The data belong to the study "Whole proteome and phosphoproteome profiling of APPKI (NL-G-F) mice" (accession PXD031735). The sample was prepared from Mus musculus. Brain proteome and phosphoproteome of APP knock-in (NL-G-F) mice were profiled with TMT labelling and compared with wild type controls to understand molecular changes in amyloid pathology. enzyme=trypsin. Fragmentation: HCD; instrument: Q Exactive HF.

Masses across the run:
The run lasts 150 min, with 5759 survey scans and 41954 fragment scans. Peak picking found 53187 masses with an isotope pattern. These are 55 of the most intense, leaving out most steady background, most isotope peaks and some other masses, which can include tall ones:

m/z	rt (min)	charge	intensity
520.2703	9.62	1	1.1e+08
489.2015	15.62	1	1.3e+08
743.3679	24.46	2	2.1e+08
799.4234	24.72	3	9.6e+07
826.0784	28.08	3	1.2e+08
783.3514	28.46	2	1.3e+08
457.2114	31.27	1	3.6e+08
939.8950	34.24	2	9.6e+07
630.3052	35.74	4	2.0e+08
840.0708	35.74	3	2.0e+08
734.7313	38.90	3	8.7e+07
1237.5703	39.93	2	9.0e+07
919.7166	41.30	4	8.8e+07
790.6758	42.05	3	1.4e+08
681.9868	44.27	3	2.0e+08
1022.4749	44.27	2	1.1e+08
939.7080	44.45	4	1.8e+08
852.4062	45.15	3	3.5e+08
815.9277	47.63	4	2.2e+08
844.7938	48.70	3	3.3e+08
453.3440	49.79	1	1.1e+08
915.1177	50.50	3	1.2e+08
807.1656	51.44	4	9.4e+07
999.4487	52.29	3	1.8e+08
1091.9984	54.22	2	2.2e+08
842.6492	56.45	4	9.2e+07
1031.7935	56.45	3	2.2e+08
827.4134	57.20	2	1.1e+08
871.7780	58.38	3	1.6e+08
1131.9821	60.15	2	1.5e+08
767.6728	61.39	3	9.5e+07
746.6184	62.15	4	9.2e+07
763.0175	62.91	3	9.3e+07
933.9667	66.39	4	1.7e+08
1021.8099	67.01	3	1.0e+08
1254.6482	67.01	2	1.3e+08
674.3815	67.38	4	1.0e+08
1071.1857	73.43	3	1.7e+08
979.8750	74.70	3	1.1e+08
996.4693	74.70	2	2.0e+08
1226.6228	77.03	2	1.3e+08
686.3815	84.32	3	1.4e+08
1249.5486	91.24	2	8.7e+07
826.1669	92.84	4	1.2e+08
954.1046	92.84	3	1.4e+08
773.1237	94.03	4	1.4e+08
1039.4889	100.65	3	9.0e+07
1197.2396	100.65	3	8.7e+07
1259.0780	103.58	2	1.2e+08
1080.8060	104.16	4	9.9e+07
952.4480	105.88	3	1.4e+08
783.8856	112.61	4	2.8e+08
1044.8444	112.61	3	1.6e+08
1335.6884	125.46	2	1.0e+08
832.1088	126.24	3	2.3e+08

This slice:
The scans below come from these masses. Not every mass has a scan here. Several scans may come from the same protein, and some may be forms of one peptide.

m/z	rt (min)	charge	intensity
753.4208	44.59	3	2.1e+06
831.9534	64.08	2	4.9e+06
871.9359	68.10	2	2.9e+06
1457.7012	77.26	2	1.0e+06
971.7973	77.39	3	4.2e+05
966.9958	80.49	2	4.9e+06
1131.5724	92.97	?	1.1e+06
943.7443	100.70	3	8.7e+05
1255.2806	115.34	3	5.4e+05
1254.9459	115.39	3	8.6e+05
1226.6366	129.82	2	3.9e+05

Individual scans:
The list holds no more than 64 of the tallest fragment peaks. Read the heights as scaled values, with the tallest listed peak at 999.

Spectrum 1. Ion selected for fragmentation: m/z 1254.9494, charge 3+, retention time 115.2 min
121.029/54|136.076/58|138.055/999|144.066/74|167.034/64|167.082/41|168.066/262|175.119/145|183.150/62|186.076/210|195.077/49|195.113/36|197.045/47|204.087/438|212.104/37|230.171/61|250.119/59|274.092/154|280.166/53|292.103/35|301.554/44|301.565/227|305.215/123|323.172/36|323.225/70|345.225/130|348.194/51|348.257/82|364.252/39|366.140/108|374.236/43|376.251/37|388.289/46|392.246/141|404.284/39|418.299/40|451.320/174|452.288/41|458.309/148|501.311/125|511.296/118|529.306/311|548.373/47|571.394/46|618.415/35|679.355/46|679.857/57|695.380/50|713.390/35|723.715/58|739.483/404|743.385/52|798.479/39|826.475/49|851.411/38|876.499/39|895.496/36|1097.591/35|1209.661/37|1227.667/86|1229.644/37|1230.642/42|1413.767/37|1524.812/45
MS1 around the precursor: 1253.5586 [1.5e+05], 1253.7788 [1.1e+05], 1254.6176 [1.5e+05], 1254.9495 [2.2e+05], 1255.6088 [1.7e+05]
Fragment ions: 175.119: y1 +R, 345.225: y3 +GI, 458.309: y4 +L, 571.394: y5 +L, 739.483: y7 +PA, 392.246: b1 +(tmtpro)-S, 529.306: b2 +H, 713.390: b4 +PS, 826.475: b5 +L, 1229.644: b9, 679.355: b10++ +Q, 743.385: b11++ +Q, 1227.667: y13-H3PO4, 1413.767: y15-H3PO4, 511.296: b2-H2O, 695.380: b4-H2O, 348.194: b4-H2O++, 895.496: b6-H2O, 1097.591: b8-H2O, 851.411: b13-H3PO4++, 364.252: a1, 501.311: a2, 798.479: a5, 452.288: internal PIIQ, 305.215: cleaved tag, 679.857: b10++ 13C, 1230.642: b9 13C
Candidate peptides:
* (tmtpro)-SHPSLSTTNQQM(ox)S(ph)PIIQSVGSTSSS(ph)PALLGIR at M+1 (toss-up, 55%)
* (tmtpro)-SHPSLSTTNQQM(ox)S(ph)PIIQSVGSTS(ph)SSPALLGIR at M+1 (long shot, 10%)
* (tmtpro)-SHPSLSTTNQQM(ox)S(ph)PIIQSVGS(ph)TSSSPALLGIR at M+1 (long shot, 10%)
* (tmtpro)-SHPSLSTTNQQM(ox)S(ph)PIIQSVGSTSS(ph)SPALLGIR at M+1 (long shot, 5%)
Protein: Plakophilin-4 (Pkp4, Q68FH0), if the peptide is right

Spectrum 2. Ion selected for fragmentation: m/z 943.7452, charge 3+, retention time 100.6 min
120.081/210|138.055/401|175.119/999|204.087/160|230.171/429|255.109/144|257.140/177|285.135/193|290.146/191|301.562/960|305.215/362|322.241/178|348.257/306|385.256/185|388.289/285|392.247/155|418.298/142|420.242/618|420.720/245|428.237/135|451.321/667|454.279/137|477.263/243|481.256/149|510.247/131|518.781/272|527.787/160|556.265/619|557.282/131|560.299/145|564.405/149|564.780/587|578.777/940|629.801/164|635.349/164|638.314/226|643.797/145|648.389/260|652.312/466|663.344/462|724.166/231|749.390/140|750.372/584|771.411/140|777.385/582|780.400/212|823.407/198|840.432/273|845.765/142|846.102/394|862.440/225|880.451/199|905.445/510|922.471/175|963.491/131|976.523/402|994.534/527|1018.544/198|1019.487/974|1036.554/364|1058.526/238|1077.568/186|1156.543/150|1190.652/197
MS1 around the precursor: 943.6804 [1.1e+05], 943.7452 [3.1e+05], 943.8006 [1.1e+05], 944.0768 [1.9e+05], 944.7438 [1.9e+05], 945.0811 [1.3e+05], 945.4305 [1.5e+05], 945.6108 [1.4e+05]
Fragment ions: 175.119: y1 +R, 290.146: y2 +D, 420.242: b1 +(tmtpro)-D, 477.263: b2 +G, 663.344: b3 +W, 777.385: b4 +N, 905.445: b5 +Q, 1019.487: b6 +N, 1156.543: b7 +H, 578.777: b7++, 652.312: b8++ +F, 428.237: y3-H2O, 557.282: y4-H2O, 771.411: y6-H3PO4, 643.797: b8-NH3++, 750.372: b10-H3PO4++, 392.247: a1, 635.349: a3, 749.390: a4, 120.081: Imm-F, 305.215: cleaved tag
Candidate peptides:
* (tmtpro)-DGWNQNHFIT(ph)PVS(ph)T(ph)LERDR (very likely, 95%)
Protein: Plakophilin-4 (Pkp4, Q68FH0)

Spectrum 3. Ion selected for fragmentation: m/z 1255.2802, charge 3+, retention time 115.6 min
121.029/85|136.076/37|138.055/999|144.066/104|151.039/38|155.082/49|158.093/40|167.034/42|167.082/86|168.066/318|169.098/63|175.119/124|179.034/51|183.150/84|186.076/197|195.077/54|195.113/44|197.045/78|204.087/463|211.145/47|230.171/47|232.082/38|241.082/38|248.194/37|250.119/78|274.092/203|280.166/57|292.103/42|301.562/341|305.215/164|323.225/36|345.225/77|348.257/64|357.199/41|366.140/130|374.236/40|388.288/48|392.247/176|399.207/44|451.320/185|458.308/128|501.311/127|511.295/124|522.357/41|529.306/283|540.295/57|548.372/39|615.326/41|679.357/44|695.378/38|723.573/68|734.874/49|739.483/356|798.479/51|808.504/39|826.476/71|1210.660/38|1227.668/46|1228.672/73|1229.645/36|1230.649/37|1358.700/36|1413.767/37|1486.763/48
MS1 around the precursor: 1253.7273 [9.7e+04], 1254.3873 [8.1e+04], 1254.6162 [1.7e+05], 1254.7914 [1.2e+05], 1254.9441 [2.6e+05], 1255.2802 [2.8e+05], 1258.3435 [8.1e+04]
Fragment ions: 175.119: y1 +R, 345.225: y3 +GI, 458.308: y4 +L, 739.483: y7 +PAL, 392.247: b1 +(tmtpro)-S, 529.306: b2 +H, 357.199: b4++ +PS, 826.476: b5 +L, 1229.645: b9, 615.326: b9++, 679.357: b10++ +Q, 158.093: y1-NH3, 808.504: y8-H3PO4, 1227.668: y13-H3PO4, 1413.767: y15-H3PO4, 511.295: b2-H2O, 695.378: b4-H2O, 734.874: b11-NH3++, 501.311: a2, 798.479: a5, 305.215: cleaved tag, 1228.672: y13-H3PO4 13C, 1230.649: b9 13C
Candidate peptides:
* (tmtpro)-SHPSLSTTNQQM(ox)S(ph)PIIQSVGSTSSS(ph)PALLGIR at M+2 (likely, 70%)
Protein: Plakophilin-4 (Pkp4, Q68FH0), if the peptide is right

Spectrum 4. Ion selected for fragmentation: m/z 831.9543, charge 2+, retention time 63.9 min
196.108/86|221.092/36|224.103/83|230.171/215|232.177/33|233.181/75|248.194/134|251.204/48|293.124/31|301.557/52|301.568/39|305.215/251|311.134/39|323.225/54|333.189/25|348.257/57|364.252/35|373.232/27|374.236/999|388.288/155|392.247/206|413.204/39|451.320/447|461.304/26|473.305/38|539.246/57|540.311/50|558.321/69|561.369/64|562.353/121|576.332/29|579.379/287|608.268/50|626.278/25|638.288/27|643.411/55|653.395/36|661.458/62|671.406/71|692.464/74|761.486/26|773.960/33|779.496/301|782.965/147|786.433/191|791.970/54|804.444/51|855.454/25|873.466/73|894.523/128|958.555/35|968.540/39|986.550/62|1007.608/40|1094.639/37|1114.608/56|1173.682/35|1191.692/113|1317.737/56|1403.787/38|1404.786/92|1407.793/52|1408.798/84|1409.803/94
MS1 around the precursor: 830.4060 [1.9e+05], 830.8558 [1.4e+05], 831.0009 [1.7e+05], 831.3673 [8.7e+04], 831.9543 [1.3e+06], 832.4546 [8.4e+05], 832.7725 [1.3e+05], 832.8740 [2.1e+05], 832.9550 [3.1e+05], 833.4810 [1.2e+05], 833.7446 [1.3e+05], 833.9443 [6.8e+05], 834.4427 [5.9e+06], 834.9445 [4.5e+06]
Fragment ions: 451.320: y1 +K(tmtpro), 579.379: y2 +Q, 692.464: y3 +I, 779.496: y4 +S, 894.523: y5 +D, 1007.608: y6 +I, 1094.639: y7 +S, 1191.692: y8 +P, 561.369: y2-H2O, 562.353: y2-NH3, 761.486: y4-H2O, 1173.682: y8-H2O, 558.321: b3-H3PO4, 638.288: b3-H2O, 671.406: b4-H3PO4, 786.433: b5-H3PO4, 873.466: b6-H3PO4, 986.550: b7-H3PO4, 1114.608: b8-H3PO4, 782.965: p-H3PO4++, 413.204: internal PSID, 305.215: cleaved tag
Candidate peptides:
* (tmtpro)-S(ph)PSIDSIQK(tmtpro) (near certain, 99%)
Protein: Plakophilin-4 (Pkp4, Q68FH0) (or a close relative)

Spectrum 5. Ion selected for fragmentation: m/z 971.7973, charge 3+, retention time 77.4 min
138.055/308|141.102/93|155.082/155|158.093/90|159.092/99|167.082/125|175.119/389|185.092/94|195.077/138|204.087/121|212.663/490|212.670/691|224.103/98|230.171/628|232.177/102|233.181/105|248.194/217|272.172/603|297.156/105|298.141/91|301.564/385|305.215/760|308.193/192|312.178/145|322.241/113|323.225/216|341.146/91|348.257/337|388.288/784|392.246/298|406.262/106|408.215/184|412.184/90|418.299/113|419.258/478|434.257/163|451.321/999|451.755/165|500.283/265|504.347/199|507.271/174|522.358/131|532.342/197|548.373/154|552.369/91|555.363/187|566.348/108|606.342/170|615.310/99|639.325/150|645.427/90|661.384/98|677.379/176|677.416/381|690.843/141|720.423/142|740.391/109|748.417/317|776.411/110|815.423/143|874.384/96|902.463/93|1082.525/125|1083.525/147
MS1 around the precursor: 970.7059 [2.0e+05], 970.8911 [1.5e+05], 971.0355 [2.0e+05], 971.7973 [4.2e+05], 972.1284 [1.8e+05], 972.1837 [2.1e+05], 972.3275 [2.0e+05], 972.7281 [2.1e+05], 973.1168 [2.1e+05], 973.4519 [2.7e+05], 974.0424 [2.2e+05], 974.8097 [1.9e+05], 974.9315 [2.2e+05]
Fragment ions: 175.119: y1 +R, 272.172: y2 +P, 500.283: y4 +VE, 615.310: y5 +D, 815.423: y7 +TV, 408.215: y7++, 690.843: y13++, 392.246: b1 +(tmtpro)-S, 874.384: b5, 158.093: y1-NH3, 661.384: b4-H3PO4, 776.411: b5-H3PO4, 305.215: cleaved tag
Candidate peptides:
* (tmtpro)-SSS(ph)IDGSN(deam)VTVTPGPGEQTVDVEPR (toss-up, 55%)
* (tmtpro)-SSS(ph)IDGSNVTVTPGPGEQTVDVEPR at M+1 (long shot, 20%)
* (tmtpro)-SS(ph)SIDGSNVTVTPGPGEQTVDVEPR at M+1 (long shot, 15%)
Protein: Isoform 2 of Transcriptional-regulating factor 1 (Trerf1, Q8BXJ2-2) (or a close relative)

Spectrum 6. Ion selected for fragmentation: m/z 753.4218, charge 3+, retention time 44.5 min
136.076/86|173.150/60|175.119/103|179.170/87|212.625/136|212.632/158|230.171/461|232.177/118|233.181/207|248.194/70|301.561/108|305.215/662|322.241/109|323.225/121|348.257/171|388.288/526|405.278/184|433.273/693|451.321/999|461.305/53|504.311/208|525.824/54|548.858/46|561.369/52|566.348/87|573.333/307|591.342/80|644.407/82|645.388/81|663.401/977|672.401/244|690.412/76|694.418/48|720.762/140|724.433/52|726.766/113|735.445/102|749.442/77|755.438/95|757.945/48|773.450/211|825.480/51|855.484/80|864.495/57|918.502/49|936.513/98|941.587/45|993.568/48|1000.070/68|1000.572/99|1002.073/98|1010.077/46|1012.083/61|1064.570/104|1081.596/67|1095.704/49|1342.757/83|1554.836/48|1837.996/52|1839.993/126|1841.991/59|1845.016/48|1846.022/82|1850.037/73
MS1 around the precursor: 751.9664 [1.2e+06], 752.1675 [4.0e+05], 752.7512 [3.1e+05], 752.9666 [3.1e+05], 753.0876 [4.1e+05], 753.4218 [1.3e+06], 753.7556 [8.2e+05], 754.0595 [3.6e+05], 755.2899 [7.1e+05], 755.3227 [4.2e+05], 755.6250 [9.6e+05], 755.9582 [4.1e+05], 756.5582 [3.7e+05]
Fragment ions: 451.321: y1 +K(tmtpro), 566.348: y2 +D, 663.401: y3 +P, 1095.704: y4 +K(tmtpro), 433.273: b1 +(tmtpro)-Q, 504.311: b2 +A, 591.342: b3 +S, 690.412: b4 +V, 645.388: y3-H2O, 573.333: b3-H2O, 672.401: b4-H2O, 773.450: b5-H3PO4, 936.513: b6-H3PO4, 1064.570: b7-H3PO4, 405.278: a1, 561.369: internal QK(tmtpro), 724.433: internal YQK(tmtpro), 136.076: Imm-Y, 305.215: cleaved tag
Candidate peptides:
* (tmtpro)-QASVT(ph)YQK(tmtpro)PDK(tmtpro) at M+1 (near certain, 98%)
Protein: Syndecan-3 (Sdc3, Q64519)

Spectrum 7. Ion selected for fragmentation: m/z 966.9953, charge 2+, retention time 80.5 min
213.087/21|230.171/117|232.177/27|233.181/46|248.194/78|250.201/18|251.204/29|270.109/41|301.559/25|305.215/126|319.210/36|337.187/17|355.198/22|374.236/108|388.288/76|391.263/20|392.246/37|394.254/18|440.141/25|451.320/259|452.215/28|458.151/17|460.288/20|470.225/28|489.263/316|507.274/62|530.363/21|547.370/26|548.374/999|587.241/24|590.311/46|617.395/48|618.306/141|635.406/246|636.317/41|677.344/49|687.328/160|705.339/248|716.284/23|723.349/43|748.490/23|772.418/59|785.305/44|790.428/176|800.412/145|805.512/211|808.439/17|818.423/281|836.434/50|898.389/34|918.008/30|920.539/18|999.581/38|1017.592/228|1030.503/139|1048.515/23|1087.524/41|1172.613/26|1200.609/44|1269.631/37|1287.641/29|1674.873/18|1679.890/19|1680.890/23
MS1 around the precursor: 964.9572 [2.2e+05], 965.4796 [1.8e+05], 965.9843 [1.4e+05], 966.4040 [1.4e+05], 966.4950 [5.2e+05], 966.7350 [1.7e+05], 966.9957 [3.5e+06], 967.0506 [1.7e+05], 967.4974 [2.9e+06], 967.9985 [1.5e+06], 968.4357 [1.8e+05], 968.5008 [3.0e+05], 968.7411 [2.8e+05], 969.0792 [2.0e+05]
Fragment ions: 451.320: y1 +K(tmtpro), 548.374: y2 +P, 635.406: y3 +S, 748.490: y4 +L, 805.512: y5 +G, 920.539: y6 +D, 1017.592: y7 +P, 587.241: b2 +(tmtpro)-S(ph)D, 716.284: b3 +E, 530.363: y2-H2O, 617.395: y3-H2O, 999.581: y7-H2O, 489.263: b2-H3PO4, 618.306: b3-H3PO4, 705.339: b4-H3PO4, 785.305: b4-H2O, 818.423: b5-H3PO4, 898.389: b5-H2O, 1030.503: b7-H3PO4, 1087.524: b8-H3PO4, 1200.609: b9-H3PO4, 1287.641: b10-H3PO4, 918.008: p-H3PO4++, 213.087: internal PD, 270.109: internal PDG, 355.198: internal GLSP, 470.225: internal PDGLS, 305.215: cleaved tag
Candidate peptides:
* (tmtpro)-S(ph)DESLPDGLSPK(tmtpro) (very likely, 85%)
* (tmtpro)-SDES(ph)LPDGLSPK(tmtpro) (long shot, 15%)
Protein: RING finger protein 214 (Rnf214, Q8BFU3)

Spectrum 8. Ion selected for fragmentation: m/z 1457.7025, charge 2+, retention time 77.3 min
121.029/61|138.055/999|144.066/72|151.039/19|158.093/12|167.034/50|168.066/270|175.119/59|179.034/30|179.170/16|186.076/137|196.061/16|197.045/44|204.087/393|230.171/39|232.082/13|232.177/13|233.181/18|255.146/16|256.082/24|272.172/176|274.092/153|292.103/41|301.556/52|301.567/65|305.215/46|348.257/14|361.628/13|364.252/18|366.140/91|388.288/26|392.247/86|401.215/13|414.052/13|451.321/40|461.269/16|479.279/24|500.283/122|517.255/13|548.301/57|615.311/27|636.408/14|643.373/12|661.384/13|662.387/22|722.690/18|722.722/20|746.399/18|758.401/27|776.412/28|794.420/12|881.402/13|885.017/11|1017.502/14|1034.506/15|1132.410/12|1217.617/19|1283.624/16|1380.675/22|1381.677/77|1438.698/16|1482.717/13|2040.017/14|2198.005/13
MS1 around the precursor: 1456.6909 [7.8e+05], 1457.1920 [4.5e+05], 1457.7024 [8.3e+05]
Fragment ions: 175.119: y1 +R, 272.172: y2 +P, 401.215: y3 +E, 500.283: y4 +V, 615.311: y5 +D, 1283.624: y12, 1380.675: y13 +P, 881.402: y16++ +TVT(ph), 392.247: b1 +(tmtpro)-S, 479.279: b2 +S, 794.420: b5 +SID, 158.093: y1-NH3, 255.146: y2-NH3, 461.269: b2-H2O, 548.301: b3-H2O, 661.384: b4-H2O, 776.412: b5-H2O, 1034.506: b8-H2O, 364.252: a1, 305.215: cleaved tag, 662.387: b4-H2O 13C, 1381.677: y13 13C
Candidate peptides:
* (tmtpro)-SSSIDGSNVTVT(ph)PGPGEQTVDVEPR at M+2 (long shot, 30%)
* (tmtpro)-SSS(ph)IDGSNVTVTPGPGEQTVDVEPR at M+2 (long shot, 20%)
* (tmtpro)-SSSIDGS(ph)NVTVTPGPGEQTVDVEPR at M+2 (long shot, 15%)
* (tmtpro)-SSSIDGSNVT(ph)VTPGPGEQTVDVEPR at M+2 (long shot, 15%)
Protein: Isoform 2 of Transcriptional-regulating factor 1 (Trerf1, Q8BXJ2-2) (or a close relative)

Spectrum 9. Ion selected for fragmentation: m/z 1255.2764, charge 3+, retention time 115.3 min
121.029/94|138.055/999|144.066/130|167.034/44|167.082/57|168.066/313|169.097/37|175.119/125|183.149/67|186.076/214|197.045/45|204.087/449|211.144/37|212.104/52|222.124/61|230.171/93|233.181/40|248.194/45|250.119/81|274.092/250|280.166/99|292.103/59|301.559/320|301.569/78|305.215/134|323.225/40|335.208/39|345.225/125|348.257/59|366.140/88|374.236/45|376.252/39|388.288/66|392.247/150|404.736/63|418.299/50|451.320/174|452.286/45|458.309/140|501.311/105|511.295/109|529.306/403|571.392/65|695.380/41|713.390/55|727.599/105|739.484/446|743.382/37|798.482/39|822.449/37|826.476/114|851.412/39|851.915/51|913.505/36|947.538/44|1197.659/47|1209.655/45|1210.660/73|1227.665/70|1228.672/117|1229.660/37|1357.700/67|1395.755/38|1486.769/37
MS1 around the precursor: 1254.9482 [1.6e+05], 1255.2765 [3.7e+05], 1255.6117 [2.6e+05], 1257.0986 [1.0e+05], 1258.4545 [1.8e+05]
Fragment ions: 175.119: y1 +R, 345.225: y3 +GI, 458.309: y4 +L, 571.392: y5 +L, 739.484: y7 +PA, 392.247: b1 +(tmtpro)-S, 529.306: b2 +H, 713.390: b4 +PS, 826.476: b5 +L, 913.505: b6 +S, 1357.700: b10, 743.382: b11++ +Q, 1227.665: y13-H3PO4, 511.295: b2-H2O, 695.380: b4-H2O, 404.736: b5-H2O++, 851.412: b13-H3PO4++, 501.311: a2, 798.482: a5, 452.286: internal PIIQ, 305.215: cleaved tag, 851.915: b13-H3PO4++ 13C, 1228.672: y13-H3PO4 13C
Candidate peptides:
* (tmtpro)-SHPSLSTTNQQM(ox)S(ph)PIIQSVGSTSSS(ph)PALLGIR at M+2 (toss-up, 50%)
* (tmtpro)-SHPSLSTTNQQM(ox)S(ph)PIIQSVGSTS(ph)SSPALLGIR at M+2 (long shot, 10%)
* (tmtpro)-SHPSLSTTNQQM(ox)S(ph)PIIQSVGS(ph)TSSSPALLGIR at M+2 (long shot, 10%)
* (tmtpro)-SHPSLSTTNQQM(ox)S(ph)PIIQSVGSTSS(ph)SPALLGIR at M+2 (long shot, 5%)
Protein: Plakophilin-4 (Pkp4, Q68FH0), if the peptide is right

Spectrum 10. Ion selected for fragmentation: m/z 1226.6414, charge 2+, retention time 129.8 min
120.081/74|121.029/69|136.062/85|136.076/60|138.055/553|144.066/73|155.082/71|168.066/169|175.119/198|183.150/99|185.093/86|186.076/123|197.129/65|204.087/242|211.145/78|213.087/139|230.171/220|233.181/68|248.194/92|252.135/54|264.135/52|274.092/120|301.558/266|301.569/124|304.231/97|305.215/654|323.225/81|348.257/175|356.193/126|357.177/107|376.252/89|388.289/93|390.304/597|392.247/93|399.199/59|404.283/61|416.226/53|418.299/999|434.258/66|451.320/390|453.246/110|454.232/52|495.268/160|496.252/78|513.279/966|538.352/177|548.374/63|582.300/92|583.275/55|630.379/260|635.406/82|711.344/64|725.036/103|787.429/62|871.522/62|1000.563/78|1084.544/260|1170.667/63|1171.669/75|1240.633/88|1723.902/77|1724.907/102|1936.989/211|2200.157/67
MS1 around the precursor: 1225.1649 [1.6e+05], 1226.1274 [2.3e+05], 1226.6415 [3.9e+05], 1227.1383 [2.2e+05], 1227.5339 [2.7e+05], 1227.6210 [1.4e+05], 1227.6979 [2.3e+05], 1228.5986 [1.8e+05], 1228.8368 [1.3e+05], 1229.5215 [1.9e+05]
Fragment ions: 175.119: y1 +R, 416.226: y4 +PGS, 513.279: y5 +P, 418.299: b1 +(tmtpro)-L, 630.379: b3 +PD, 871.522: b5 +LQ, 1000.563: b6 +E, 1170.667: b8 +IG, 399.199: y4-NH3, 495.268: y5-H2O, 496.252: y5-NH3, 582.300: y6-H3PO4, 711.344: y7-H3PO4, 1084.544: y10-H3PO4, 1240.633: y12-H3PO4, 1723.902: y16-H3PO4, 390.304: a1, 155.082: internal PG, 183.150: internal PL-CO, 185.093: internal PD-CO, 197.129: internal VP, 211.145: internal PL, 213.087: internal PD, 252.135: internal PPG, 357.177: internal DLQ, 454.232: internal PDLQ, 583.275: internal PDLQE, 136.076: Imm-Y, 305.215: cleaved tag, 1171.669: b8 13C, 1724.907: y16-H3PO4 13C
Candidate peptides:
* (tmtpro)-LPDLQEIGVPLYES(ph)PPGSR at M+1 (very likely, 85%)
Protein: Protocadherin-8 (Pcdh8, Q7TSK3)

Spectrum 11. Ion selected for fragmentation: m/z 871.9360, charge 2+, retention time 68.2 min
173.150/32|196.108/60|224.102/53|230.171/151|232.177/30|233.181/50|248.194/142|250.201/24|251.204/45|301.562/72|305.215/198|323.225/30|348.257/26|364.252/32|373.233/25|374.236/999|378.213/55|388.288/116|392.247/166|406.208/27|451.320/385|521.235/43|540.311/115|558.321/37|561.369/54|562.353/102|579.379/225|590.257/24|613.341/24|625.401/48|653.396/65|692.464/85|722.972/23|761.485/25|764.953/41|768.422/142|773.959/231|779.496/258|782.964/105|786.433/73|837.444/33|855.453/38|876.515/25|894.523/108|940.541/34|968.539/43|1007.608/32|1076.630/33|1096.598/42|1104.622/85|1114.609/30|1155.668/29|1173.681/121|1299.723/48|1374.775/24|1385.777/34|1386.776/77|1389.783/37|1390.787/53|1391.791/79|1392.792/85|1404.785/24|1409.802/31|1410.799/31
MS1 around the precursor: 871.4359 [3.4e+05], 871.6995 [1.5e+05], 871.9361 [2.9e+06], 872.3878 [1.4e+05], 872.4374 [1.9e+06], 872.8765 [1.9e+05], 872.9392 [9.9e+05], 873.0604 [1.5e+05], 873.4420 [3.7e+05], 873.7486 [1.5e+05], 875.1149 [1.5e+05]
Against scan 4, this peptide measures about 79.96 Da heavier. Recurring here: that scan's y1, y2, y3, y4, y5 and y6.
Fragment ions: 451.320: y1 +K(tmtpro), 579.379: y2 +Q, 692.464: y3 +I, 779.496: y4 +S, 894.523: y5 +D, 1007.608: y6 +I, 561.369: y2-H2O, 562.353: y2-NH3, 761.485: y4-H2O, 876.515: y5-H2O, 1076.630: y7-H3PO4, 1173.681: y8-H3PO4, 305.215: cleaved tag
Candidate peptides:
* (tmtpro)-S(ph)PS(ph)IDSIQK(tmtpro) (very likely, 90%)
* (tmtpro)-S(ph)PSIDS(ph)IQK(tmtpro) (long shot, 10%)
Protein: Plakophilin-4 (Pkp4, Q68FH0) (or a close relative)

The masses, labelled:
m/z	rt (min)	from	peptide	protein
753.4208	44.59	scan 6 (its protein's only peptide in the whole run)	(tmtpro)-QASVT(ph)YQK(tmtpro)PDK(tmtpro) at M+1	Sdc3 (rests on one peptide)
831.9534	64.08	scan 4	(tmtpro)-S(ph)PSIDSIQK(tmtpro)	Pkp4 (or a close relative)
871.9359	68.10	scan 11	(tmtpro)-S(ph)PS(ph)IDSIQK(tmtpro) (site uncertain)	Pkp4 (or a close relative)
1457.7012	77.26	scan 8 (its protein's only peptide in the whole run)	(tmtpro)-SSSIDGSNVTVT(ph)PGPGEQTVDVEPR at M+2 (site uncertain)	Trerf1 (or a close relative) (rests on one peptide)
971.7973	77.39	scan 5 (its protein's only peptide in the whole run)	(tmtpro)-SSS(ph)IDGSN(deam)VTVTPGPGEQTVDVEPR (modification uncertain)	Trerf1 (or a close relative) (rests on one peptide)
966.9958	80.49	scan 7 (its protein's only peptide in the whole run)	(tmtpro)-S(ph)DESLPDGLSPK(tmtpro) (site uncertain)	Rnf214 (rests on one peptide)
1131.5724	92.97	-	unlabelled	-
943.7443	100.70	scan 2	(tmtpro)-DGWNQNHFIT(ph)PVS(ph)T(ph)LERDR	Pkp4
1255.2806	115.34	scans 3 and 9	(tmtpro)-SHPSLSTTNQQM(ox)S(ph)PIIQSVGSTSSS(ph)PALLGIR at M+2 (uncertain)	Pkp4, if the peptide is right
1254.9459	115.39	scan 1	(tmtpro)-SHPSLSTTNQQM(ox)S(ph)PIIQSVGSTSSS(ph)PALLGIR at M+1 (uncertain)	Pkp4, if the peptide is right
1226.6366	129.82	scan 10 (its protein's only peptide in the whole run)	(tmtpro)-LPDLQEIGVPLYES(ph)PPGSR at M+1	Pcdh8 (rests on one peptide)

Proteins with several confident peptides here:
- Scans 2, 4 and 11: 2 peptides of Plakophilin-4 (Pkp4, Q68FH0). These scans cover residues 509-517 and 1003-1021 of its 1190 residues. 1 of the peptides could also come from a close relative. Scans 1, 3 and 9 may belong here too.